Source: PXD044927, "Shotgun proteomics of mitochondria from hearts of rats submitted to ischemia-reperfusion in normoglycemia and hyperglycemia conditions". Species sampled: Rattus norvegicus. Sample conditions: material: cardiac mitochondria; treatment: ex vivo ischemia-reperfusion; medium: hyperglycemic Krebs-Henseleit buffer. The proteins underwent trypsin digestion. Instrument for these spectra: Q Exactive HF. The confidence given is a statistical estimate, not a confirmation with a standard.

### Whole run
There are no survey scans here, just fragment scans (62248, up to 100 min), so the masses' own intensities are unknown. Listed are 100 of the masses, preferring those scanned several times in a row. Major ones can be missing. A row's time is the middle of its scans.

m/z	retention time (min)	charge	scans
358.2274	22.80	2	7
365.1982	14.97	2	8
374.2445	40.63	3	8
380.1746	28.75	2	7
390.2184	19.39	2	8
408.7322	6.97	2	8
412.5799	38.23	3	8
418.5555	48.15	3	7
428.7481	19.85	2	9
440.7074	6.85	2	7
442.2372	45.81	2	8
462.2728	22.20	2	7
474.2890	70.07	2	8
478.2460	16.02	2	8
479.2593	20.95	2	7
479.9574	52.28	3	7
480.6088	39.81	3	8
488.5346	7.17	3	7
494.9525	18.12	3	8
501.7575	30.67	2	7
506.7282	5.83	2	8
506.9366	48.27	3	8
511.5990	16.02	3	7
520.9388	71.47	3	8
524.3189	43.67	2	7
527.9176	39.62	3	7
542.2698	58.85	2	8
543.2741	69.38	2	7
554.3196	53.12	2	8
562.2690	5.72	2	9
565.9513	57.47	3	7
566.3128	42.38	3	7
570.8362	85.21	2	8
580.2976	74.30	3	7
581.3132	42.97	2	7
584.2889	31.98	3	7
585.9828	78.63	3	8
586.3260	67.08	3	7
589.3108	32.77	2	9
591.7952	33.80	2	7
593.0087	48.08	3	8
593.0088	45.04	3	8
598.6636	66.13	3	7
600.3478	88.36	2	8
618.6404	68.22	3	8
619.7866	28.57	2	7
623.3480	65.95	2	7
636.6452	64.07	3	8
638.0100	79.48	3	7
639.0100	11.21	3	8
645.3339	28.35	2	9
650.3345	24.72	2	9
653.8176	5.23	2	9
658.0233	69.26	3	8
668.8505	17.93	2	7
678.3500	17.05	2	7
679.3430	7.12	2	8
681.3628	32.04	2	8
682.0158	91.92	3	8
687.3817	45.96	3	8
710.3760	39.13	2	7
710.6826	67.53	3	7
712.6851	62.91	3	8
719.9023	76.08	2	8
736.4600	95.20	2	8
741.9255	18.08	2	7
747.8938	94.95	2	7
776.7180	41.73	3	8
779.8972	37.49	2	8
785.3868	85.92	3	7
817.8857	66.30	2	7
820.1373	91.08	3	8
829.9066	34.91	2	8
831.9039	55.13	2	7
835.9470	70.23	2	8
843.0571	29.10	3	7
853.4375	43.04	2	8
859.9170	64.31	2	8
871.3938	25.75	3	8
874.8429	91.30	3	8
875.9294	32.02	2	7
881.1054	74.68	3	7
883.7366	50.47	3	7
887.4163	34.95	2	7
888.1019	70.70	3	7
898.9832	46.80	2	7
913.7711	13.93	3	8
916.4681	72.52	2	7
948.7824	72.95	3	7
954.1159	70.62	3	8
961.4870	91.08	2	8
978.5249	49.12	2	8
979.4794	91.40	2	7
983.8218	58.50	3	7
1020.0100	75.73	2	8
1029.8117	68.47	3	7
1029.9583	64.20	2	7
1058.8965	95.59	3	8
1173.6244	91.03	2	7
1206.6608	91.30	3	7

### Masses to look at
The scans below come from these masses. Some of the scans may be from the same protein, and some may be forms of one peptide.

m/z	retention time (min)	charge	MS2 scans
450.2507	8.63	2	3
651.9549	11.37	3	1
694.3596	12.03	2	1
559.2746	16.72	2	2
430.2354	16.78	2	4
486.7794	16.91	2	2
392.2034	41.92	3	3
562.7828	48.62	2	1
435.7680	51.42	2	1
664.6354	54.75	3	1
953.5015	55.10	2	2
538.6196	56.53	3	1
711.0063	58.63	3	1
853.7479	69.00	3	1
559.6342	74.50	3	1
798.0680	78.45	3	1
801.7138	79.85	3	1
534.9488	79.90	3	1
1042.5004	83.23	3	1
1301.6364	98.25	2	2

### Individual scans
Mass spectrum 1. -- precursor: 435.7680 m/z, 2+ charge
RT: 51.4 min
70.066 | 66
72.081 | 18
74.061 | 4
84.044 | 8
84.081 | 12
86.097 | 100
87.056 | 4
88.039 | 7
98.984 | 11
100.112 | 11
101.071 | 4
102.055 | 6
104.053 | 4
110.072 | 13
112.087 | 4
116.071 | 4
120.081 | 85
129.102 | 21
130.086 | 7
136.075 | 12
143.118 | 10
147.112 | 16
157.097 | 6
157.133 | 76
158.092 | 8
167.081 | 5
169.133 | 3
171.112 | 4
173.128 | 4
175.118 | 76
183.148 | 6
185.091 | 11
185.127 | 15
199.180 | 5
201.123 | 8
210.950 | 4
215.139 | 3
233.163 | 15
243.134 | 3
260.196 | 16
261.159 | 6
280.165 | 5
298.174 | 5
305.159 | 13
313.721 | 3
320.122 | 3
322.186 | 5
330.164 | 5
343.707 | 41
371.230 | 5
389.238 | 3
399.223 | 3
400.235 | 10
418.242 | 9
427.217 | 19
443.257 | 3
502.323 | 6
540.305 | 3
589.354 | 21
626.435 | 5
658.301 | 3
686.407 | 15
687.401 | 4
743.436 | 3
Peptide call: ALPSLELK 99%
From: ATP synthase subunit s, mitochondrial (Dmac2l, Q5XIM4)
Peak identities:
70.066 | 66 = imm. P
72.081 | 18 = ?
74.061 | 4 = ?
84.044 | 8 = imm. E-18
84.081 | 12 = imm. K-17
86.097 | 100 = imm. L/I
87.056 | 4 = ?
88.039 | 7 = ?
98.984 | 11 = ?
100.112 | 11 = ?
101.071 | 4 = ?
102.055 | 6 = imm. E
104.053 | 4 = ?
110.072 | 13 = ?
112.087 | 4 = ?
116.071 | 4 = ?
120.081 | 85 = ?
129.102 | 21 = y(1)-18
130.086 | 7 = y(1)-17
136.075 | 12 = ?
143.118 | 10 = ?
147.112 | 16 = y(1)
157.097 | 6 = PS-28 internal
157.133 | 76 = a(2)
158.092 | 8 = ?
167.081 | 5 = PS-18 internal
169.133 | 3 = ?
171.112 | 4 = ?
173.128 | 4 = SL-28 internal
175.118 | 76 = ?
183.148 | 6 = ?
185.091 | 11 = PS internal
185.127 | 15 = b(2)
199.180 | 5 = ?
201.123 | 8 = SL internal
210.950 | 4 = ?
215.139 | 3 = LE-28 internal
233.163 | 15 = ?
243.134 | 3 = LE internal
260.196 | 16 = y(2)
261.159 | 6 = ?
280.165 | 5 = LPS-18 internal
298.174 | 5 = LPS internal
305.159 | 13 = ?
313.721 | 3 = ?
320.122 | 3 = ?
322.186 | 5 = ?
330.164 | 5 = SLE internal
343.707 | 41 = y(6)^2
371.230 | 5 = y(3)-18
389.238 | 3 = y(3)
399.223 | 3 = ?
400.235 | 10 = ?
418.242 | 9 = ?
427.217 | 19 = PSLE internal
443.257 | 3 = ?
502.323 | 6 = y(4)
540.305 | 3 = PSLEL internal
589.354 | 21 = y(5)
626.435 | 5 = ?
658.301 | 3 = ?
686.407 | 15 = y(6)
687.401 | 4 = ?
743.436 | 3 = ?

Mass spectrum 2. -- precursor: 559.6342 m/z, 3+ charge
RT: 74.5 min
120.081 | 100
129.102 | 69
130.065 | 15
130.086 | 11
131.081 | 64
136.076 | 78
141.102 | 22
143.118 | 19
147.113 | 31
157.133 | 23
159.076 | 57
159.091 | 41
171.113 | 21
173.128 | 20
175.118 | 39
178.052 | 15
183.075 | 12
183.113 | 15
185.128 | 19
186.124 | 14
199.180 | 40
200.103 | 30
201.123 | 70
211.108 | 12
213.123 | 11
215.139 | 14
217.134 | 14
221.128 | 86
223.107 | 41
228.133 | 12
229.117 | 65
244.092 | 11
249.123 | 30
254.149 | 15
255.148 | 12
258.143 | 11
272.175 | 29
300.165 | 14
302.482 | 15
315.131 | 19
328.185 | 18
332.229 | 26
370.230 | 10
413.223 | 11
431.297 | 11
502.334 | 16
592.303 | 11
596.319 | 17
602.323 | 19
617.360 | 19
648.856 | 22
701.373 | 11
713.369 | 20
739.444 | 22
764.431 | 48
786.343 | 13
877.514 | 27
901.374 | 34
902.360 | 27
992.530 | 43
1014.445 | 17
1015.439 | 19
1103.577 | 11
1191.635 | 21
Peptide call: SAVEVAQDIFDAVGKK 99%
From: Dehydrogenase/reductase SDR family member 7B (Dhrs7b, Q5RJY4)
Peak identities:
120.081 | 100 = imm. F
129.102 | 69 = y(1)-18
130.065 | 15 = ?
130.086 | 11 = y(1)-17
131.081 | 64 = a(2)
136.076 | 78 = ?
141.102 | 22 = ?
143.118 | 19 = ?
147.113 | 31 = y(1)
157.133 | 23 = ?
159.076 | 57 = b(2)
159.091 | 41 = ?
171.113 | 21 = ?
173.128 | 20 = ?
175.118 | 39 = ?
178.052 | 15 = ?
183.075 | 12 = ?
183.113 | 15 = ?
185.128 | 19 = ?
186.124 | 14 = ?
199.180 | 40 = ?
200.103 | 30 = ?
201.123 | 70 = ?
211.108 | 12 = ?
213.123 | 11 = ?
215.139 | 14 = ?
217.134 | 14 = ?
221.128 | 86 = ?
223.107 | 41 = ?
228.133 | 12 = AVG internal
229.117 | 65 = ?
244.092 | 11 = ?
249.123 | 30 = ?
254.149 | 15 = ?
255.148 | 12 = ?
258.143 | 11 = b(3)
272.175 | 29 = ?
300.165 | 14 = ?
302.482 | 15 = ?
315.131 | 19 = AQD internal
328.185 | 18 = VEV internal
332.229 | 26 = y(3)
370.230 | 10 = ?
413.223 | 11 = ?
431.297 | 11 = y(4)
502.334 | 16 = y(5)
592.303 | 11 = ?
596.319 | 17 = y(11)^2
602.323 | 19 = ?
617.360 | 19 = y(6)
648.856 | 22 = ?
701.373 | 11 = y(13)-18^2
713.369 | 20 = ?
739.444 | 22 = ?
764.431 | 48 = y(7)
786.343 | 13 = ?
877.514 | 27 = y(8)
901.374 | 34 = ?
902.360 | 27 = ?
992.530 | 43 = y(9)
1014.445 | 17 = ?
1015.439 | 19 = ?
1103.577 | 11 = y(10)-17
1191.635 | 21 = y(11)

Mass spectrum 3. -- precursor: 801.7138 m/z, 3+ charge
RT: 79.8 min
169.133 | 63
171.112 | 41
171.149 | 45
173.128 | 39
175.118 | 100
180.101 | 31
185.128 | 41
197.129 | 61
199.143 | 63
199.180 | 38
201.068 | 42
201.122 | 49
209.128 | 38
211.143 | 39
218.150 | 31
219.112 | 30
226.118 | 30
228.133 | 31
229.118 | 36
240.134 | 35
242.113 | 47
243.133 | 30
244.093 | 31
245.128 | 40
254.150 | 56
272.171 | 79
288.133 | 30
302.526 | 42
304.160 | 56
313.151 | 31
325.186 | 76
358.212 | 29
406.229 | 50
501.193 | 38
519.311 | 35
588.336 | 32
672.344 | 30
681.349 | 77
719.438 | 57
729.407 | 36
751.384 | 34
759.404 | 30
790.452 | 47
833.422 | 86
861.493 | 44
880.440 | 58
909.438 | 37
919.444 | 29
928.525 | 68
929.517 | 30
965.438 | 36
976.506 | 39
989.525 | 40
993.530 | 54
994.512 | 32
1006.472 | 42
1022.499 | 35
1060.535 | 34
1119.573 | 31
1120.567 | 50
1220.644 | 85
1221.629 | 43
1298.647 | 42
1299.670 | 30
Peptide call: FASYC[Nethylmaleimide]LTEPGSGSDAASLLTSAK via the M+2 peak 90%
From: Isobutyryl-CoA dehydrogenase, mitochondrial (Acad8, A0A8I5ZQL5)
Peak identities:
169.133 | 63 = ?
171.112 | 41 = ?
171.149 | 45 = ?
173.128 | 39 = ?
175.118 | 100 = ?
180.101 | 31 = ?
185.128 | 41 = ?
197.129 | 61 = ?
199.143 | 63 = ?
199.180 | 38 = ?
201.068 | 42 = ?
201.122 | 49 = y(2)-17
209.128 | 38 = ?
211.143 | 39 = ?
218.150 | 31 = y(2)
219.112 | 30 = b(2)
226.118 | 30 = ?
228.133 | 31 = ?
229.118 | 36 = ?
240.134 | 35 = ?
242.113 | 47 = ?
243.133 | 30 = ?
244.093 | 31 = ?
245.128 | 40 = ?
254.150 | 56 = ?
272.171 | 79 = ?
288.133 | 30 = b(3)-18
302.526 | 42 = ?
304.160 | 56 = ?
313.151 | 31 = ?
325.186 | 76 = ?
358.212 | 29 = ?
406.229 | 50 = y(4)
501.193 | 38 = ?
519.311 | 35 = y(5)
588.336 | 32 = ?
672.344 | 30 = y(15)-18^2
681.349 | 77 = y(15)^2
719.438 | 57 = y(7)
729.407 | 36 = ?
751.384 | 34 = ?
759.404 | 30 = ?
790.452 | 47 = y(8)
833.422 | 86 = ?
861.493 | 44 = y(9)
880.440 | 58 = ?
909.438 | 37 = ?
919.444 | 29 = ?
928.525 | 68 = ?
929.517 | 30 = ?
965.438 | 36 = ?
976.506 | 39 = ?
989.525 | 40 = ?
993.530 | 54 = ?
994.512 | 32 = ?
1006.472 | 42 = ?
1022.499 | 35 = ?
1060.535 | 34 = ?
1119.573 | 31 = ?
1120.567 | 50 = y(12)
1220.644 | 85 = ?
1221.629 | 43 = ?
1298.647 | 42 = ?
1299.670 | 30 = ?

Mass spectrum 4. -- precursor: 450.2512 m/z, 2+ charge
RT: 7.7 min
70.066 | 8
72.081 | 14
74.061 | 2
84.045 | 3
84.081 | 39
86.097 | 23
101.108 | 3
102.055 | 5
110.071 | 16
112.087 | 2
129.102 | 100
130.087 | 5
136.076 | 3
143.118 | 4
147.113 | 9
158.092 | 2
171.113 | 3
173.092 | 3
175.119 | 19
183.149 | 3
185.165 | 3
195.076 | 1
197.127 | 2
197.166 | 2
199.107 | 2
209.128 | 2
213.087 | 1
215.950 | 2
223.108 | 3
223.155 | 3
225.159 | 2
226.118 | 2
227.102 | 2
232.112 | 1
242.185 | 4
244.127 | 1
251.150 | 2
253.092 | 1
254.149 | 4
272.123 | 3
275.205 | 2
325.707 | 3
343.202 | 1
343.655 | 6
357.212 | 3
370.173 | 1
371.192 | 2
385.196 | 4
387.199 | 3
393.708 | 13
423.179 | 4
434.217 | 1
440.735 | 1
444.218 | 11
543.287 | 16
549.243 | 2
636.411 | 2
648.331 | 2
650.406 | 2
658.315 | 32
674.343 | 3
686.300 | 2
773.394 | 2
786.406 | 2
Peptide call: IKDVGPDR 99%
From: ATP synthase subunit s, mitochondrial (Dmac2l, Q5XIM4)
Peak identities:
70.066 | 8 = imm. P
72.081 | 14 = imm. V
74.061 | 2 = ?
84.045 | 3 = ?
84.081 | 39 = imm. K-17
86.097 | 23 = imm. L/I
101.108 | 3 = imm. K
102.055 | 5 = ?
110.071 | 16 = ?
112.087 | 2 = imm. R-17
129.102 | 100 = ?
130.087 | 5 = ?
136.076 | 3 = ?
143.118 | 4 = ?
147.113 | 9 = ?
158.092 | 2 = y(1)-17
171.113 | 3 = ?
173.092 | 3 = ?
175.119 | 19 = y(1)
183.149 | 3 = ?
185.165 | 3 = ?
195.076 | 1 = ?
197.127 | 2 = ?
197.166 | 2 = ?
199.107 | 2 = ?
209.128 | 2 = ?
213.087 | 1 = ?
215.950 | 2 = ?
223.108 | 3 = ?
223.155 | 3 = ?
225.159 | 2 = b(2)-17
226.118 | 2 = ?
227.102 | 2 = ?
232.112 | 1 = ?
242.185 | 4 = b(2)
244.127 | 1 = ?
251.150 | 2 = ?
253.092 | 1 = ?
254.149 | 4 = VGP internal
272.123 | 3 = DVG internal
275.205 | 2 = ?
325.707 | 3 = ?
343.202 | 1 = ?
343.655 | 6 = ?
357.212 | 3 = b(3)
370.173 | 1 = y(3)-17
371.192 | 2 = ?
385.196 | 4 = y(7)-17^2
387.199 | 3 = y(3)
393.708 | 13 = y(7)^2
423.179 | 4 = ?
434.217 | 1 = ?
440.735 | 1 = ?
444.218 | 11 = y(4)
543.287 | 16 = y(5)
549.243 | 2 = ?
636.411 | 2 = ?
648.331 | 2 = ?
650.406 | 2 = ?
658.315 | 32 = y(6)
674.343 | 3 = ?
686.300 | 2 = ?
773.394 | 2 = ?
786.406 | 2 = y(7)

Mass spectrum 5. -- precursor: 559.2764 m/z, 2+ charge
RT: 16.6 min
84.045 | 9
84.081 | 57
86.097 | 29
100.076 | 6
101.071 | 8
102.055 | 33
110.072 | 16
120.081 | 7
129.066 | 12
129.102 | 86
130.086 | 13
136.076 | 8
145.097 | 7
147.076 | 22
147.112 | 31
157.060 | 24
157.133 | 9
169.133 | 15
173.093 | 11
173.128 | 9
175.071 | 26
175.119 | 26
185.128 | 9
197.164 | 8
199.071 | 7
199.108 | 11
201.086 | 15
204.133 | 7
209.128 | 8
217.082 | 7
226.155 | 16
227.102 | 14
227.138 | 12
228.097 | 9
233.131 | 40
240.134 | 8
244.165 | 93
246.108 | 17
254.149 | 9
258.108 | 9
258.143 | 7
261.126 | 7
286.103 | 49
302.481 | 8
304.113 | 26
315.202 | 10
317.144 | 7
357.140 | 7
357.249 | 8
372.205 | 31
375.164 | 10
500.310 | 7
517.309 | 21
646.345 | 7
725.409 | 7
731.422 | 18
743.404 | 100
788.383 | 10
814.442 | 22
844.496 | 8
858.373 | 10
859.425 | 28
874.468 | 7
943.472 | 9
Peptide call: SSEAPETLQR 99%
From: Threonine--tRNA ligase, mitochondrial (Tars2, Q68FW7)
Peak identities:
84.045 | 9 = imm. E-18
84.081 | 57 = ?
86.097 | 29 = imm. L/I
100.076 | 6 = ?
101.071 | 8 = imm. Q
102.055 | 33 = imm. E
110.072 | 16 = ?
120.081 | 7 = ?
129.066 | 12 = ?
129.102 | 86 = ?
130.086 | 13 = ?
136.076 | 8 = ?
145.097 | 7 = ?
147.076 | 22 = a(2)
147.112 | 31 = ?
157.060 | 24 = b(2)-18
157.133 | 9 = ?
169.133 | 15 = ?
173.093 | 11 = ?
173.128 | 9 = ?
175.071 | 26 = b(2)
175.119 | 26 = y(1)
185.128 | 9 = ?
197.164 | 8 = ?
199.071 | 7 = ?
199.108 | 11 = ?
201.086 | 15 = ?
204.133 | 7 = ?
209.128 | 8 = ?
217.082 | 7 = ?
226.155 | 16 = ?
227.102 | 14 = ?
227.138 | 12 = ?
228.097 | 9 = ?
233.131 | 40 = ?
240.134 | 8 = ?
244.165 | 93 = ?
246.108 | 17 = ?
254.149 | 9 = ?
258.108 | 9 = ?
258.143 | 7 = ?
261.126 | 7 = ?
286.103 | 49 = b(3)-18
302.481 | 8 = ?
304.113 | 26 = b(3)
315.202 | 10 = ?
317.144 | 7 = ?
357.140 | 7 = b(4)-18
357.249 | 8 = ?
372.205 | 31 = y(6)^2
375.164 | 10 = ?
500.310 | 7 = ?
517.309 | 21 = y(4)
646.345 | 7 = y(5)
725.409 | 7 = ?
731.422 | 18 = ?
743.404 | 100 = y(6)
788.383 | 10 = ?
814.442 | 22 = y(7)
844.496 | 8 = ?
858.373 | 10 = ?
859.425 | 28 = ?
874.468 | 7 = ?
943.472 | 9 = y(8)

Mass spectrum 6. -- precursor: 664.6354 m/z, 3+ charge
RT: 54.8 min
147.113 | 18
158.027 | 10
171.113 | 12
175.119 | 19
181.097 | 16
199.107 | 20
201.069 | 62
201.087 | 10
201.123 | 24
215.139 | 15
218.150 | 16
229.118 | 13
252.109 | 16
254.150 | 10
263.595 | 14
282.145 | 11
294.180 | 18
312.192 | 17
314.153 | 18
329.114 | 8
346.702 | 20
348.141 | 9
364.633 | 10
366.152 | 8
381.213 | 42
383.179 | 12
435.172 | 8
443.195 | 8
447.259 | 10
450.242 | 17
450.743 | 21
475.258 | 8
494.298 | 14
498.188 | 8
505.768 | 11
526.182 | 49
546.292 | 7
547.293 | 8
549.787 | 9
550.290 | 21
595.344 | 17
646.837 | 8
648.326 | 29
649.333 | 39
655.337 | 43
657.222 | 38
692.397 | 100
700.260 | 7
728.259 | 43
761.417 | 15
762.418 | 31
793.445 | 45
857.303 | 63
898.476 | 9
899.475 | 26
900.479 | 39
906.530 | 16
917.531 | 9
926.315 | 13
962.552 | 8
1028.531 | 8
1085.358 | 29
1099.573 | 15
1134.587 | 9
Peptide call: no confident match

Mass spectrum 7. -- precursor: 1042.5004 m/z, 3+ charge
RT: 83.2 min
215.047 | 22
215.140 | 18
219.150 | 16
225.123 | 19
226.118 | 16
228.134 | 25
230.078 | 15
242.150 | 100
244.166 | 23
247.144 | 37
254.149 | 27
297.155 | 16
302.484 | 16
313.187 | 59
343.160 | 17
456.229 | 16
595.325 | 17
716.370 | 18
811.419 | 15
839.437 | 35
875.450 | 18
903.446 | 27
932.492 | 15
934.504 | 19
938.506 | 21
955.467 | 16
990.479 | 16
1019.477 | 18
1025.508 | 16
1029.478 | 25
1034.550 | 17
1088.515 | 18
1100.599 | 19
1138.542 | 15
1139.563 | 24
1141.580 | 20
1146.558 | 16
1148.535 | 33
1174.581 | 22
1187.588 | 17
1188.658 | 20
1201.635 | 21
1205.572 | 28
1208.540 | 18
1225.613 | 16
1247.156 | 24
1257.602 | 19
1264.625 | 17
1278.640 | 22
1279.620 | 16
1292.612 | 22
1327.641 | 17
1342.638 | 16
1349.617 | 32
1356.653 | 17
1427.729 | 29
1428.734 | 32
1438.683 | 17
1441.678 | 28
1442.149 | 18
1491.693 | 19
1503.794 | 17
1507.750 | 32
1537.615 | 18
Peptide call: IQAIDATDSC[Nethylmaleimide]IMDIGFDHLVGLEHVER via the M+3 peak 90%
From: ATP synthase subunit s, mitochondrial (Dmac2l, Q5XIM4)
Peak identities:
215.047 | 22 = ?
215.140 | 18 = ?
219.150 | 16 = ?
225.123 | 19 = b(2)-17
226.118 | 16 = ?
228.134 | 25 = ?
230.078 | 15 = ?
242.150 | 100 = b(2)
244.166 | 23 = ?
247.144 | 37 = ?
254.149 | 27 = ?
297.155 | 16 = ?
302.484 | 16 = ?
313.187 | 59 = b(3)
343.160 | 17 = ?
456.229 | 16 = ?
595.325 | 17 = ?
716.370 | 18 = ?
811.419 | 15 = ?
839.437 | 35 = y(7)
875.450 | 18 = ?
903.446 | 27 = ?
932.492 | 15 = ?
934.504 | 19 = ?
938.506 | 21 = y(8)
955.467 | 16 = ?
990.479 | 16 = ?
1019.477 | 18 = ?
1025.508 | 16 = ?
1029.478 | 25 = ?
1034.550 | 17 = ?
1088.515 | 18 = ?
1100.599 | 19 = ?
1138.542 | 15 = ?
1139.563 | 24 = ?
1141.580 | 20 = ?
1146.558 | 16 = ?
1148.535 | 33 = ?
1174.581 | 22 = ?
1187.588 | 17 = ?
1188.658 | 20 = y(10)
1201.635 | 21 = ?
1205.572 | 28 = y(20)^2
1208.540 | 18 = ?
1225.613 | 16 = ?
1247.156 | 24 = ?
1257.602 | 19 = ?
1264.625 | 17 = ?
1278.640 | 22 = ?
1279.620 | 16 = ?
1292.612 | 22 = ?
1327.641 | 17 = ?
1342.638 | 16 = ?
1349.617 | 32 = ?
1356.653 | 17 = ?
1427.729 | 29 = ?
1428.734 | 32 = ?
1438.683 | 17 = ?
1441.678 | 28 = ?
1442.149 | 18 = ?
1491.693 | 19 = ?
1503.794 | 17 = ?
1507.750 | 32 = ?
1537.615 | 18 = ?

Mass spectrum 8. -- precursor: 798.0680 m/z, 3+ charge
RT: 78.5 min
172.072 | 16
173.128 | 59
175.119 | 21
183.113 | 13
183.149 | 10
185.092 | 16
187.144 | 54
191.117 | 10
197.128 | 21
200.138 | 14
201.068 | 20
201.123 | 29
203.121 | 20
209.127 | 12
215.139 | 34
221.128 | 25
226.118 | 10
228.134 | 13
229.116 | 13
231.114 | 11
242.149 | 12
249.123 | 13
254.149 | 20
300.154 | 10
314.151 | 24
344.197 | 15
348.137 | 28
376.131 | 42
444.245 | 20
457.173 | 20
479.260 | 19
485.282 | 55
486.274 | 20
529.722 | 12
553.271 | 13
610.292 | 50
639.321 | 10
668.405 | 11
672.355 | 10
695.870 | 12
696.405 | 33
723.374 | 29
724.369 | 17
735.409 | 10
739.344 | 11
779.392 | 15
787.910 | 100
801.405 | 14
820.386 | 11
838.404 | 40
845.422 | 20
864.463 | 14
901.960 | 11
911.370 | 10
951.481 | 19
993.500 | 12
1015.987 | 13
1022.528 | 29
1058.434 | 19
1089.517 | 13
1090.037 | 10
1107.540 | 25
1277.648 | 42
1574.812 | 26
Peptide call: ITFC[Nethylmaleimide]IDPSLGLNEEQKGFQK 99%
From: Isobutyryl-CoA dehydrogenase, mitochondrial (Acad8, A0A8I5ZQL5)
Peak identities:
172.072 | 16 = ?
173.128 | 59 = ?
175.119 | 21 = ?
183.113 | 13 = ?
183.149 | 10 = ?
185.092 | 16 = ?
187.144 | 54 = a(2)
191.117 | 10 = ?
197.128 | 21 = b(2)-18
200.138 | 14 = ?
201.068 | 20 = ?
201.123 | 29 = ?
203.121 | 20 = ?
209.127 | 12 = ?
215.139 | 34 = b(2)
221.128 | 25 = ?
226.118 | 10 = ?
228.134 | 13 = ?
229.116 | 13 = ?
231.114 | 11 = ?
242.149 | 12 = ?
249.123 | 13 = ?
254.149 | 20 = ?
300.154 | 10 = ?
314.151 | 24 = ?
344.197 | 15 = b(3)-18
348.137 | 28 = ?
376.131 | 42 = ?
444.245 | 20 = ?
457.173 | 20 = C[Nethylmaleimide]ID internal
479.260 | 19 = y(4)
485.282 | 55 = ?
486.274 | 20 = ?
529.722 | 12 = ?
553.271 | 13 = ?
610.292 | 50 = ?
639.321 | 10 = y(11)^2
668.405 | 11 = ?
672.355 | 10 = ?
695.870 | 12 = y(12)^2
696.405 | 33 = ?
723.374 | 29 = ?
724.369 | 17 = ?
735.409 | 10 = y(6)
739.344 | 11 = ?
779.392 | 15 = y(14)-17^2
787.910 | 100 = y(14)^2
801.405 | 14 = ?
820.386 | 11 = ?
838.404 | 40 = ?
845.422 | 20 = y(15)^2
864.463 | 14 = y(7)
901.960 | 11 = y(16)^2
911.370 | 10 = ?
951.481 | 19 = ?
993.500 | 12 = y(8)
1015.987 | 13 = y(17)^2
1022.528 | 29 = ?
1058.434 | 19 = ?
1089.517 | 13 = y(18)^2
1090.037 | 10 = ?
1107.540 | 25 = y(9)
1277.648 | 42 = y(11)
1574.812 | 26 = y(14)

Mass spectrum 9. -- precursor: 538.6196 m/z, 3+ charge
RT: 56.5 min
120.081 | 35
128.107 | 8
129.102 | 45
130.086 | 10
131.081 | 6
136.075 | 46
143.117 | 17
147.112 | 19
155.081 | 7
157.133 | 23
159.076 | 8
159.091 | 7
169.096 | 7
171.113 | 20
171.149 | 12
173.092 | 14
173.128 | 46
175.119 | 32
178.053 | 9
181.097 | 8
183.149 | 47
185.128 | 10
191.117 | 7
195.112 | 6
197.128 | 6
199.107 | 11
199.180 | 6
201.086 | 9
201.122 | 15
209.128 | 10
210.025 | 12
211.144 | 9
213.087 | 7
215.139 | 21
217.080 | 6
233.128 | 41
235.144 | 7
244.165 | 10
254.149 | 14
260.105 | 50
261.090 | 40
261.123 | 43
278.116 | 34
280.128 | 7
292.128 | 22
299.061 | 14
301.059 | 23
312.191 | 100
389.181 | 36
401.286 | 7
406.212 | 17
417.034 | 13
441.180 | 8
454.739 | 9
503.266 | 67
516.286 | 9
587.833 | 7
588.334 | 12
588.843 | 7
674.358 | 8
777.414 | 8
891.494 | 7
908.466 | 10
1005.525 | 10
Peptide call: EAPIPTPPHWLAER 90%
From: Threonine--tRNA ligase, mitochondrial (Tars2, Q68FW7)
Peak identities:
120.081 | 35 = ?
128.107 | 8 = ?
129.102 | 45 = ?
130.086 | 10 = ?
131.081 | 6 = ?
136.075 | 46 = ?
143.117 | 17 = ?
147.112 | 19 = ?
155.081 | 7 = ?
157.133 | 23 = ?
159.076 | 8 = ?
159.091 | 7 = imm. W
169.096 | 7 = ?
171.113 | 20 = ?
171.149 | 12 = ?
173.092 | 14 = a(2)
173.128 | 46 = ?
175.119 | 32 = y(1)
178.053 | 9 = ?
181.097 | 8 = ?
183.149 | 47 = ?
185.128 | 10 = ?
191.117 | 7 = ?
195.112 | 6 = ?
197.128 | 6 = ?
199.107 | 11 = ?
199.180 | 6 = ?
201.086 | 9 = b(2)
201.122 | 15 = ?
209.128 | 10 = ?
210.025 | 12 = ?
211.144 | 9 = ?
213.087 | 7 = ?
215.139 | 21 = ?
217.080 | 6 = ?
233.128 | 41 = ?
235.144 | 7 = ?
244.165 | 10 = ?
254.149 | 14 = ?
260.105 | 50 = ?
261.090 | 40 = ?
261.123 | 43 = ?
278.116 | 34 = ?
280.128 | 7 = b(3)-18
292.128 | 22 = ?
299.061 | 14 = ?
301.059 | 23 = ?
312.191 | 100 = ?
389.181 | 36 = ?
401.286 | 7 = ?
406.212 | 17 = y(6)^2
417.034 | 13 = ?
441.180 | 8 = ?
454.739 | 9 = y(7)^2
503.266 | 67 = y(8)^2
516.286 | 9 = ?
587.833 | 7 = ?
588.334 | 12 = ?
588.843 | 7 = ?
674.358 | 8 = y(5)
777.414 | 8 = ?
891.494 | 7 = ?
908.466 | 10 = y(7)
1005.525 | 10 = y(8)

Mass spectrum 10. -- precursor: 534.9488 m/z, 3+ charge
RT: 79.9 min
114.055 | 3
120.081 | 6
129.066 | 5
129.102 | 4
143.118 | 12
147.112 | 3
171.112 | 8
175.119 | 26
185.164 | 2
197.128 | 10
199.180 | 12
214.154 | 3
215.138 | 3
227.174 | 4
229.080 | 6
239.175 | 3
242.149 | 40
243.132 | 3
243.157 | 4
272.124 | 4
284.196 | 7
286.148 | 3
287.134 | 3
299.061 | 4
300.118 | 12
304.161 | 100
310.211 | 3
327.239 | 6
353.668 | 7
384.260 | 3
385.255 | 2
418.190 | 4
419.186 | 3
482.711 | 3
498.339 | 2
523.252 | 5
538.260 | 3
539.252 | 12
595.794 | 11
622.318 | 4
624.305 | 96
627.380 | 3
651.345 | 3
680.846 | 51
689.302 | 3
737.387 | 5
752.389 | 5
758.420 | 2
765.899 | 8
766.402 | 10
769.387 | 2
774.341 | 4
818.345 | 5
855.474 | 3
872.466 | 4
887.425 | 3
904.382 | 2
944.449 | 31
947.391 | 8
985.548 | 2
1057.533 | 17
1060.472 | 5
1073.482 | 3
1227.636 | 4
Peptide call: unassigned

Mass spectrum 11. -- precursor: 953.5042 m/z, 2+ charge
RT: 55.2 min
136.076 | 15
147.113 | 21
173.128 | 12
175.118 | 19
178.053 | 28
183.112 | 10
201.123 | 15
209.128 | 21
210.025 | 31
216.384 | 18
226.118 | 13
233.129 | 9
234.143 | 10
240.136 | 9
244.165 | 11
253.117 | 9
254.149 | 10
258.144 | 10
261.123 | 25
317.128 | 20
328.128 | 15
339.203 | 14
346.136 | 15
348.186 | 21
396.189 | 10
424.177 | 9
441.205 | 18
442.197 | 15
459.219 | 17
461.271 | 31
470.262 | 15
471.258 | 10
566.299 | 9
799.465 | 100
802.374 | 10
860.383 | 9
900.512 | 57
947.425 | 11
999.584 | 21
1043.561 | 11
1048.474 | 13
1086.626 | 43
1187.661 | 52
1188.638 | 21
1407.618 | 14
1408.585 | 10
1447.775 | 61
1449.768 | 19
Peptide call: LSGSNPYTSVTPQIINSK 99%
From: Alpha-actinin-4 (Actn4, Q9QXQ0)
Peak identities:
136.076 | 15 = imm. Y
147.113 | 21 = y(1)
173.128 | 12 = a(2)
175.118 | 19 = ?
178.053 | 28 = ?
183.112 | 10 = b(2)-18
201.123 | 15 = b(2)
209.128 | 21 = ?
210.025 | 31 = ?
216.384 | 18 = ?
226.118 | 13 = PQ internal
233.129 | 9 = PY-28 internal
234.143 | 10 = y(2)
240.136 | 9 = b(3)-18
244.165 | 11 = ?
253.117 | 9 = ?
254.149 | 10 = ?
258.144 | 10 = b(3)
261.123 | 25 = PY internal
317.128 | 20 = ?
328.128 | 15 = ?
339.203 | 14 = PQI internal
346.136 | 15 = SGSN internal
348.186 | 21 = y(3)
396.189 | 10 = ?
424.177 | 9 = ?
441.205 | 18 = b(5)-18
442.197 | 15 = ?
459.219 | 17 = b(5)
461.271 | 31 = y(4)
470.262 | 15 = ?
471.258 | 10 = ?
566.299 | 9 = ?
799.465 | 100 = y(7)
802.374 | 10 = b(8)-18
860.383 | 9 = ?
900.512 | 57 = y(8)
947.425 | 11 = ?
999.584 | 21 = y(9)
1043.561 | 11 = ?
1048.474 | 13 = ?
1086.626 | 43 = ?
1187.661 | 52 = y(11)
1188.638 | 21 = ?
1407.618 | 14 = ?
1408.585 | 10 = ?
1447.775 | 61 = y(13)
1449.768 | 19 = ?

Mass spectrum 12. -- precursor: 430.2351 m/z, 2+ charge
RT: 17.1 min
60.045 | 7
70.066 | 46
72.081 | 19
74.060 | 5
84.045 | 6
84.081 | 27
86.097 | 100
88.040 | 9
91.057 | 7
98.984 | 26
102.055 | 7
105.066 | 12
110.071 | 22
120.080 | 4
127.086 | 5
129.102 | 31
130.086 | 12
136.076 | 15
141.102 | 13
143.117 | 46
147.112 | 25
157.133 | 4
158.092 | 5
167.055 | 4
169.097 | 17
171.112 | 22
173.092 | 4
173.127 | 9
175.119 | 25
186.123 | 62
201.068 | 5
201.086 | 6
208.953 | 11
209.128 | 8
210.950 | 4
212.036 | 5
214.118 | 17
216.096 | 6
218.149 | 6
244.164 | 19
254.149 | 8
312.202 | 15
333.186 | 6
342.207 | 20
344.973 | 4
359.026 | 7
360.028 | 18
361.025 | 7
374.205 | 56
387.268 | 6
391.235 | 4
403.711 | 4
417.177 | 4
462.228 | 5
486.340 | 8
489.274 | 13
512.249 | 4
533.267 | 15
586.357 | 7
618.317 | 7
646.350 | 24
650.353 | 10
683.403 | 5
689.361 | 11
Peptide call: NVLAESAR 80%
From: ES1 protein homolog, mitochondrial (P56571), if the peptide is right
Peak identities:
60.045 | 7 = imm. S
70.066 | 46 = ?
72.081 | 19 = imm. V
74.060 | 5 = ?
84.045 | 6 = imm. E-18
84.081 | 27 = ?
86.097 | 100 = imm. L/I
88.040 | 9 = ?
91.057 | 7 = ?
98.984 | 26 = ?
102.055 | 7 = imm. E
105.066 | 12 = ?
110.071 | 22 = ?
120.080 | 4 = ?
127.086 | 5 = ?
129.102 | 31 = ?
130.086 | 12 = ?
136.076 | 15 = ?
141.102 | 13 = ?
143.117 | 46 = ?
147.112 | 25 = ?
157.133 | 4 = ?
158.092 | 5 = y(1)-17
167.055 | 4 = ?
169.097 | 17 = ?
171.112 | 22 = ?
173.092 | 4 = ?
173.127 | 9 = ?
175.119 | 25 = y(1)
186.123 | 62 = a(2)
201.068 | 5 = ?
201.086 | 6 = ?
208.953 | 11 = ?
209.128 | 8 = ?
210.950 | 4 = ?
212.036 | 5 = ?
214.118 | 17 = b(2)
216.096 | 6 = ?
218.149 | 6 = ?
244.164 | 19 = ?
254.149 | 8 = ?
312.202 | 15 = ?
333.186 | 6 = y(3)
342.207 | 20 = ?
344.973 | 4 = ?
359.026 | 7 = ?
360.028 | 18 = ?
361.025 | 7 = ?
374.205 | 56 = ?
387.268 | 6 = ?
391.235 | 4 = ?
403.711 | 4 = ?
417.177 | 4 = ?
462.228 | 5 = y(4)
486.340 | 8 = ?
489.274 | 13 = ?
512.249 | 4 = ?
533.267 | 15 = y(5)
586.357 | 7 = ?
618.317 | 7 = ?
646.350 | 24 = y(6)
650.353 | 10 = ?
683.403 | 5 = ?
689.361 | 11 = ?

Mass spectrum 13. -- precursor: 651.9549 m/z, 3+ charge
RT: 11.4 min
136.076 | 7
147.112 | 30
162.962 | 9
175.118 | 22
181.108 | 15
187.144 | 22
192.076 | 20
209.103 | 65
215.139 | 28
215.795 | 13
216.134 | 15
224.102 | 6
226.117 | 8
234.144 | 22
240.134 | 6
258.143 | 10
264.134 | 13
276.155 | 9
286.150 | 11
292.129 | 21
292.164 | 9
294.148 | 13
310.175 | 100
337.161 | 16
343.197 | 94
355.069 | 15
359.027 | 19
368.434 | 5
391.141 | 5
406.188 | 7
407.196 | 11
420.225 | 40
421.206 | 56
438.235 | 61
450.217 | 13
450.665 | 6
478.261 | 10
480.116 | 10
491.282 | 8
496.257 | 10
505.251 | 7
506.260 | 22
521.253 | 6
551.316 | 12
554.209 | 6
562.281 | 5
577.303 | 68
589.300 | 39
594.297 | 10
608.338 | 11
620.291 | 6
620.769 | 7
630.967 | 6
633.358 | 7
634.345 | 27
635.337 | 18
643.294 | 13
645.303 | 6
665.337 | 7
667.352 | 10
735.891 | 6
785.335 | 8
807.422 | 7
Peptide call: not identified

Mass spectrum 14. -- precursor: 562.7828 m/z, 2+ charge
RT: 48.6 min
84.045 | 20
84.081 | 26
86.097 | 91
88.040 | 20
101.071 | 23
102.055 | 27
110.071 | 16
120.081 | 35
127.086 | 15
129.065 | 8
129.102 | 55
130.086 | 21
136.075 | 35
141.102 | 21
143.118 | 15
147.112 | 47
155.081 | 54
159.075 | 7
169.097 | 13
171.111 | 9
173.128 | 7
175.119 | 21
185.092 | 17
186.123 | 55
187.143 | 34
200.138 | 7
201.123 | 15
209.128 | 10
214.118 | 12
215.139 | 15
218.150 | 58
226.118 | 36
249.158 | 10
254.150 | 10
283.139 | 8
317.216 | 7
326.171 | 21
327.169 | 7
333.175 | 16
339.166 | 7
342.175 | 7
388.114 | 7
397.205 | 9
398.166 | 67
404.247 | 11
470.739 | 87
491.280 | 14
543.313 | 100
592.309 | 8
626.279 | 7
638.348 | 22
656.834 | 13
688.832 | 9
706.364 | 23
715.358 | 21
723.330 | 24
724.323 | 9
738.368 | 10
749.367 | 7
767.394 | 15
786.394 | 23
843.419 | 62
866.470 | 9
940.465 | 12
Peptide call: [Acetyl]-AAPGAGDPLDAK 99%
From: Cytochrome c oxidase assembly factor 3 (Coa3, A6HJA1)
Peak identities:
84.045 | 20 = ?
84.081 | 26 = imm. K-17
86.097 | 91 = imm. L/I
88.040 | 20 = imm. D
101.071 | 23 = ?
102.055 | 27 = ?
110.071 | 16 = ?
120.081 | 35 = ?
127.086 | 15 = ?
129.065 | 8 = ?
129.102 | 55 = y(1)-18
130.086 | 21 = y(1)-17
136.075 | 35 = ?
141.102 | 21 = ?
143.118 | 15 = ?
147.112 | 47 = y(1)
155.081 | 54 = ?
159.075 | 7 = ?
169.097 | 13 = ?
171.111 | 9 = ?
173.128 | 7 = ?
175.119 | 21 = ?
185.092 | 17 = b(2)
186.123 | 55 = ?
187.143 | 34 = ?
200.138 | 7 = y(2)-18
201.123 | 15 = y(2)-17
209.128 | 10 = ?
214.118 | 12 = ?
215.139 | 15 = ?
218.150 | 58 = y(2)
226.118 | 36 = APG internal
249.158 | 10 = ?
254.150 | 10 = a(3)
283.139 | 8 = PGAG internal
317.216 | 7 = ?
326.171 | 21 = DPL internal
327.169 | 7 = ?
333.175 | 16 = y(3)
339.166 | 7 = b(4)
342.175 | 7 = ?
388.114 | 7 = ?
397.205 | 9 = PLDA internal
398.166 | 67 = PGAGD internal
404.247 | 11 = ?
470.739 | 87 = y(10)^2
491.280 | 14 = ?
543.313 | 100 = y(5)
592.309 | 8 = ?
626.279 | 7 = ?
638.348 | 22 = ?
656.834 | 13 = ?
688.832 | 9 = ?
706.364 | 23 = ?
715.358 | 21 = y(7)
723.330 | 24 = ?
724.323 | 9 = ?
738.368 | 10 = ?
749.367 | 7 = ?
767.394 | 15 = ?
786.394 | 23 = y(8)
843.419 | 62 = y(9)
866.470 | 9 = ?
940.465 | 12 = y(10)
Another precursor seems to contribute: NVQAEEM[Oxidation]VEFSSGLK, 3+, precursor 561.93. Ions: b(2) 214.118, y(3) 317.216, b(3) 342.175, y(4) 404.247, y(5) 491.280, y(6) 638.348, y(7) 767.394

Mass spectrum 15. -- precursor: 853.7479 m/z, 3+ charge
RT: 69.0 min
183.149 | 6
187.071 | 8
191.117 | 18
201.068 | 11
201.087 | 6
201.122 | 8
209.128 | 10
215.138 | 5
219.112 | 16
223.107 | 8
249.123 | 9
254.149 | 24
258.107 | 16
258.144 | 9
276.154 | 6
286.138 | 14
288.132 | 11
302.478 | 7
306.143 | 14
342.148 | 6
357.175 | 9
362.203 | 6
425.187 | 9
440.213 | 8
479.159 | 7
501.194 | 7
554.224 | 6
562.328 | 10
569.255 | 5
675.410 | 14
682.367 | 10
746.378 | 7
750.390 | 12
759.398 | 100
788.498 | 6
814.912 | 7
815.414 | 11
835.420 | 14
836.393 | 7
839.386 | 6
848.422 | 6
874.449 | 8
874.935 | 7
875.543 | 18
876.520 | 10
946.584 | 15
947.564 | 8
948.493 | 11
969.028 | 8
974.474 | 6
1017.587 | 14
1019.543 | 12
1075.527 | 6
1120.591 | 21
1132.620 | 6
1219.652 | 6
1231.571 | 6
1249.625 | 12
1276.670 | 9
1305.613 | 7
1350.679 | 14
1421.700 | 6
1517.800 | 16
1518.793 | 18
Peptide call: FASYC[Nethylmaleimide]LTEPGSGSDAASLLTSAKR via the M+2 peak 99%
From: Isobutyryl-CoA dehydrogenase, mitochondrial (Acad8, A0A8I5ZQL5)
Peak identities:
183.149 | 6 = ?
187.071 | 8 = DA internal
191.117 | 18 = a(2)
201.068 | 11 = ?
201.087 | 6 = ?
201.122 | 8 = SL internal
209.128 | 10 = ?
215.138 | 5 = LT internal
219.112 | 16 = b(2)
223.107 | 8 = ?
249.123 | 9 = ?
254.149 | 24 = ?
258.107 | 16 = DAA internal
258.144 | 9 = ?
276.154 | 6 = ?
286.138 | 14 = ?
288.132 | 11 = b(3)-18
302.478 | 7 = ?
306.143 | 14 = b(3)
342.148 | 6 = C[Nethylmaleimide]L internal
357.175 | 9 = ?
362.203 | 6 = ?
425.187 | 9 = ?
440.213 | 8 = ?
479.159 | 7 = SYC[Nethylmaleimide] internal
501.194 | 7 = PGSGSD internal
554.224 | 6 = ?
562.328 | 10 = y(5)
569.255 | 5 = ?
675.410 | 14 = y(6)
682.367 | 10 = y(14)^2
746.378 | 7 = ?
750.390 | 12 = y(16)-18^2
759.398 | 100 = y(16)^2
788.498 | 6 = y(7)
814.912 | 7 = y(17)-18^2
815.414 | 11 = y(17)-17^2
835.420 | 14 = ?
836.393 | 7 = ?
839.386 | 6 = ?
848.422 | 6 = ?
874.449 | 8 = y(18)^2
874.935 | 7 = ?
875.543 | 18 = y(8)
876.520 | 10 = ?
946.584 | 15 = y(9)
947.564 | 8 = ?
948.493 | 11 = ?
969.028 | 8 = ?
974.474 | 6 = ?
1017.587 | 14 = y(10)
1019.543 | 12 = ?
1075.527 | 6 = ?
1120.591 | 21 = ?
1132.620 | 6 = y(11)
1219.652 | 6 = y(12)
1231.571 | 6 = ?
1249.625 | 12 = ?
1276.670 | 9 = y(13)
1305.613 | 7 = ?
1350.679 | 14 = ?
1421.700 | 6 = ?
1517.800 | 16 = y(16)
1518.793 | 18 = y(16) 13C

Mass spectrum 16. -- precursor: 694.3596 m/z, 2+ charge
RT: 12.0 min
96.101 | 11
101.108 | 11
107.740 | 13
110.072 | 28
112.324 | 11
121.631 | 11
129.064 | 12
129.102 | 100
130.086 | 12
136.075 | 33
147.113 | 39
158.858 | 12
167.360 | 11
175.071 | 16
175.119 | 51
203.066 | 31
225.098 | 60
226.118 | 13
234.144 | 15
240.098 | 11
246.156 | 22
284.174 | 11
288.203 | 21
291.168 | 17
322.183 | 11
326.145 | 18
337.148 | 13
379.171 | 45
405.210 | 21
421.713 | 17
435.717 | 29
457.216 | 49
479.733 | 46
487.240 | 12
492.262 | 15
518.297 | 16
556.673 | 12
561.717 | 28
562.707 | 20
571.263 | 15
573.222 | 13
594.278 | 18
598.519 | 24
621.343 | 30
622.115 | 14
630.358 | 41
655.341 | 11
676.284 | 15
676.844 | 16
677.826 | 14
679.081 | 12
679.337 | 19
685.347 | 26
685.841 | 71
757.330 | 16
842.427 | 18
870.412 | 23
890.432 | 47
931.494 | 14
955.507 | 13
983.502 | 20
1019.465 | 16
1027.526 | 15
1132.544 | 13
Peptide call: RQGDHYILNGSK 99%
From: Isobutyryl-CoA dehydrogenase, mitochondrial (Acad8, A0A8I5ZQL5)
Peak identities:
96.101 | 11 = ?
101.108 | 11 = imm. K
107.740 | 13 = ?
110.072 | 28 = imm. H
112.324 | 11 = ?
121.631 | 11 = ?
129.064 | 12 = ?
129.102 | 100 = y(1)-18
130.086 | 12 = y(1)-17
136.075 | 33 = imm. Y
147.113 | 39 = y(1)
158.858 | 12 = ?
167.360 | 11 = ?
175.071 | 16 = ?
175.119 | 51 = ?
203.066 | 31 = ?
225.098 | 60 = ?
226.118 | 13 = ?
234.144 | 15 = y(2)
240.098 | 11 = ?
246.156 | 22 = ?
284.174 | 11 = ?
288.203 | 21 = ?
291.168 | 17 = y(3)
322.183 | 11 = ?
326.145 | 18 = ?
337.148 | 13 = ?
379.171 | 45 = b(6)^2
405.210 | 21 = y(4)
421.713 | 17 = ?
435.717 | 29 = b(7)^2
457.216 | 49 = b(4)
479.733 | 46 = ?
487.240 | 12 = ?
492.262 | 15 = b(8)^2
518.297 | 16 = y(5)
556.673 | 12 = ?
561.717 | 28 = ?
562.707 | 20 = ?
571.263 | 15 = ?
573.222 | 13 = ?
594.278 | 18 = b(5)
598.519 | 24 = ?
621.343 | 30 = ?
622.115 | 14 = ?
630.358 | 41 = ?
655.341 | 11 = ?
676.284 | 15 = ?
676.844 | 16 = ?
677.826 | 14 = ?
679.081 | 12 = ?
679.337 | 19 = ?
685.347 | 26 = precursor-18^2
685.841 | 71 = precursor-17^2
757.330 | 16 = b(6)
842.427 | 18 = a(7)
870.412 | 23 = b(7)
890.432 | 47 = ?
931.494 | 14 = y(8)
955.507 | 13 = a(8)
983.502 | 20 = b(8)
1019.465 | 16 = ?
1027.526 | 15 = ?
1132.544 | 13 = ?

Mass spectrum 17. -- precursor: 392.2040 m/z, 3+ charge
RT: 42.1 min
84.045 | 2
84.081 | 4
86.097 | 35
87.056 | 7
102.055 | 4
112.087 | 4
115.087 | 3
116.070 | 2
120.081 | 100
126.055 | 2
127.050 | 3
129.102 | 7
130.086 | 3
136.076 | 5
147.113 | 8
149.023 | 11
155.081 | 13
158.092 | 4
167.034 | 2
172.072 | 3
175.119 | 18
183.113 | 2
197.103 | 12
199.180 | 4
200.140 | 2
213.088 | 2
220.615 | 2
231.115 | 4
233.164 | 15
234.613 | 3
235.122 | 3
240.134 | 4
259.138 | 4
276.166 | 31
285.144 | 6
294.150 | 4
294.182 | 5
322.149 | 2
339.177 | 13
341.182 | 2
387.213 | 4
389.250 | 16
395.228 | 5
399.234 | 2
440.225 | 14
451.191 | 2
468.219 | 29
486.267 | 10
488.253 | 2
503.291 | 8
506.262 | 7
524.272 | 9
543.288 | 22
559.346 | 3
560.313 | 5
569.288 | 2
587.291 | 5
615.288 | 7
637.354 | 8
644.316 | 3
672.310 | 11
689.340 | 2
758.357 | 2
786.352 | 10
Peptide call: no reliable match

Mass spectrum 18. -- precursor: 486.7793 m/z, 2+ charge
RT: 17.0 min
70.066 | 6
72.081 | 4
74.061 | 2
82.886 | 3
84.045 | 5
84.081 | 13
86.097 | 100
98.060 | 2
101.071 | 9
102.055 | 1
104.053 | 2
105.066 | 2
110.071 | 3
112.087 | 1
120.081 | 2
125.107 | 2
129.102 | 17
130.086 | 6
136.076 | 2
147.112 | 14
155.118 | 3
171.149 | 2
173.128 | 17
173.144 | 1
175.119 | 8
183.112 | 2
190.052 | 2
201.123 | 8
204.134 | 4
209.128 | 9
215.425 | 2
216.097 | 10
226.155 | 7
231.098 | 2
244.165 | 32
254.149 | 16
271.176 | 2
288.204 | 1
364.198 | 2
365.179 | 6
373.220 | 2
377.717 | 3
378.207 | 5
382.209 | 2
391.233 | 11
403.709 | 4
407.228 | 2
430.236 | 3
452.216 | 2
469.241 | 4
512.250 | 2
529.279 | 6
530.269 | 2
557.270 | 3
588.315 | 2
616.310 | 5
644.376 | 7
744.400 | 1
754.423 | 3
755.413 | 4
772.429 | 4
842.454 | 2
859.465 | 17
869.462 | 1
Peptide call: LSQLENLR 70%
From: ATP synthase subunit s, mitochondrial (Dmac2l, Q5XIM4), if the peptide is right
Peak identities:
70.066 | 6 = ?
72.081 | 4 = ?
74.061 | 2 = ?
82.886 | 3 = ?
84.045 | 5 = imm. E-18
84.081 | 13 = ?
86.097 | 100 = imm. L/I
98.060 | 2 = ?
101.071 | 9 = imm. Q
102.055 | 1 = imm. E
104.053 | 2 = ?
105.066 | 2 = ?
110.071 | 3 = ?
112.087 | 1 = imm. R-17
120.081 | 2 = ?
125.107 | 2 = ?
129.102 | 17 = ?
130.086 | 6 = ?
136.076 | 2 = ?
147.112 | 14 = ?
155.118 | 3 = ?
171.149 | 2 = ?
173.128 | 17 = a(2)
173.144 | 1 = ?
175.119 | 8 = y(1)
183.112 | 2 = b(2)-18
190.052 | 2 = ?
201.123 | 8 = b(2)
204.134 | 4 = ?
209.128 | 9 = ?
215.425 | 2 = ?
216.097 | 10 = SQ internal
226.155 | 7 = ?
231.098 | 2 = ?
244.165 | 32 = ?
254.149 | 16 = ?
271.176 | 2 = y(2)-17
288.204 | 1 = y(2)
364.198 | 2 = ?
365.179 | 6 = ?
373.220 | 2 = ?
377.717 | 3 = y(6)-18^2
378.207 | 5 = y(6)-17^2
382.209 | 2 = ?
391.233 | 11 = ?
403.709 | 4 = ?
407.228 | 2 = ?
430.236 | 3 = y(7)^2
452.216 | 2 = ?
469.241 | 4 = ?
512.250 | 2 = ?
529.279 | 6 = ?
530.269 | 2 = ?
557.270 | 3 = ?
588.315 | 2 = ?
616.310 | 5 = ?
644.376 | 7 = y(5)
744.400 | 1 = ?
754.423 | 3 = y(6)-18
755.413 | 4 = y(6)-17
772.429 | 4 = y(6)
842.454 | 2 = ?
859.465 | 17 = y(7)
869.462 | 1 = ?

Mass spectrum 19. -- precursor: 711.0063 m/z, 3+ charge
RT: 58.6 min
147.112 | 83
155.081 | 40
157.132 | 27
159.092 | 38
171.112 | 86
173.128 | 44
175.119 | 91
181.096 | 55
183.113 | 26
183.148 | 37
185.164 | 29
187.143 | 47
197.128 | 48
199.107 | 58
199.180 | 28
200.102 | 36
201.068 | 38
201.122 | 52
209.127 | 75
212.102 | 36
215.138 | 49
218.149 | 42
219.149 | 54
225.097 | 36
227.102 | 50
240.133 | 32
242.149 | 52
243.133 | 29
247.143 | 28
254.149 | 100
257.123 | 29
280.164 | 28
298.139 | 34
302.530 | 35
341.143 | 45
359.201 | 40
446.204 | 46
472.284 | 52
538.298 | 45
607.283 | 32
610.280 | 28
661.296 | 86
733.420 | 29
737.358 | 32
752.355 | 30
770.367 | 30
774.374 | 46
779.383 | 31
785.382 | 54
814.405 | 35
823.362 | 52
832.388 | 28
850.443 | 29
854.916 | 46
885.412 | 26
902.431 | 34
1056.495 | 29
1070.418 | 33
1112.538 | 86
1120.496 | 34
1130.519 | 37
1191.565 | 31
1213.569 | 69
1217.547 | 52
Peptide call: AAVPTVSDQAAAM[Oxidation]QLSQC[Nethylmaleimide]AK 90%
From: Talin 2 (Tln2, D3ZA84)
Peak identities:
147.112 | 83 = y(1)
155.081 | 40 = ?
157.132 | 27 = ?
159.092 | 38 = ?
171.112 | 86 = ?
173.128 | 44 = ?
175.119 | 91 = ?
181.096 | 55 = ?
183.113 | 26 = ?
183.148 | 37 = ?
185.164 | 29 = ?
187.143 | 47 = ?
197.128 | 48 = ?
199.107 | 58 = ?
199.180 | 28 = ?
200.102 | 36 = ?
201.068 | 38 = ?
201.122 | 52 = y(2)-17
209.127 | 75 = ?
212.102 | 36 = ?
215.138 | 49 = ?
218.149 | 42 = y(2)
219.149 | 54 = ?
225.097 | 36 = ?
227.102 | 50 = ?
240.133 | 32 = ?
242.149 | 52 = b(3)
243.133 | 29 = ?
247.143 | 28 = ?
254.149 | 100 = ?
257.123 | 29 = ?
280.164 | 28 = ?
298.139 | 34 = ?
302.530 | 35 = ?
341.143 | 45 = ?
359.201 | 40 = ?
446.204 | 46 = y(3)
472.284 | 52 = ?
538.298 | 45 = ?
607.283 | 32 = ?
610.280 | 28 = ?
661.296 | 86 = y(5)
733.420 | 29 = ?
737.358 | 32 = ?
752.355 | 30 = ?
770.367 | 30 = ?
774.374 | 46 = y(6)
779.383 | 31 = ?
785.382 | 54 = ?
814.405 | 35 = ?
823.362 | 52 = ?
832.388 | 28 = ?
850.443 | 29 = ?
854.916 | 46 = ?
885.412 | 26 = y(7)-17
902.431 | 34 = y(7)
1056.495 | 29 = ?
1070.418 | 33 = ?
1112.538 | 86 = ?
1120.496 | 34 = y(9)
1130.519 | 37 = ?
1191.565 | 31 = y(10)
1213.569 | 69 = ?
1217.547 | 52 = ?

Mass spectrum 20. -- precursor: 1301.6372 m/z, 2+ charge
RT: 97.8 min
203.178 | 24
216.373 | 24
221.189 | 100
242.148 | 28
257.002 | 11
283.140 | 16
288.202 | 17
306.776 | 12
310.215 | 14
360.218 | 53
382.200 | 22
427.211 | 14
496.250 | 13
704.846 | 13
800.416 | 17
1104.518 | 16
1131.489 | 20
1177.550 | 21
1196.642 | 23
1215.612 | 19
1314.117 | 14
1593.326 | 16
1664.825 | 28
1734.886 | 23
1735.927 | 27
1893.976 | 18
Peptide call: unknown

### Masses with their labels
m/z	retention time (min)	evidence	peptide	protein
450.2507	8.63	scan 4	IKDVGPDR	Dmac2l
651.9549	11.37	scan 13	not assigned	-
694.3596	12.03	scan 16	RQGDHYILNGSK	Acad8
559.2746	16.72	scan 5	SSEAPETLQR	Tars2
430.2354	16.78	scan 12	NVLAESAR (uncertain)	ES1 protein homolog, mitochondrial (P56571), if the peptide is right
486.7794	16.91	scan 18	LSQLENLR (uncertain)	Dmac2l, if the peptide is right
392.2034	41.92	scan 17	not assigned	-
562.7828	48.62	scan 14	[Acetyl]-AAPGAGDPLDAK	Coa3
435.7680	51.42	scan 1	ALPSLELK	Dmac2l
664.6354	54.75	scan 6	not assigned	-
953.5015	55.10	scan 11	LSGSNPYTSVTPQIINSK	Actn4
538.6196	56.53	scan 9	EAPIPTPPHWLAER	Tars2
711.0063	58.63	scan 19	AAVPTVSDQAAAM[Oxidation]QLSQC[Nethylmaleimide]AK	Tln2
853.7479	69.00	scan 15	FASYC[Nethylmaleimide]LTEPGSGSDAASLLTSAKR via the M+2 peak	Acad8
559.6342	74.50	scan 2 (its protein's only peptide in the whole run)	SAVEVAQDIFDAVGKK	Dhrs7b (rests on one peptide)
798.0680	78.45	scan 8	ITFC[Nethylmaleimide]IDPSLGLNEEQKGFQK	Acad8
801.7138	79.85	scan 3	FASYC[Nethylmaleimide]LTEPGSGSDAASLLTSAK via the M+2 peak	Acad8
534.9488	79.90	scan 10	not assigned	-
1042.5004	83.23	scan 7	IQAIDATDSC[Nethylmaleimide]IMDIGFDHLVGLEHVER via the M+3 peak	Dmac2l
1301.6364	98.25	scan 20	not assigned	-

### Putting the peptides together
- Scans 1, 4 and 7: 3 peptides of ATP synthase subunit s, mitochondrial (Dmac2l, Q5XIM4). These scans cover residues 42-49, 87-113 and 189-196 of its 200 residues. Scan 18 may belong here too.
- Scans 3, 8, 15 and 16: 4 peptides of Isobutyryl-CoA dehydrogenase, mitochondrial (Acad8, A0A8I5ZQL5). These scans cover residues 29-48 and 153-187 of its 413 residues.
- Scans 5 and 9: 2 peptides of Threonine--tRNA ligase, mitochondrial (Tars2, Q68FW7). These scans cover residues 27-40 and 271-280 of its 723 residues.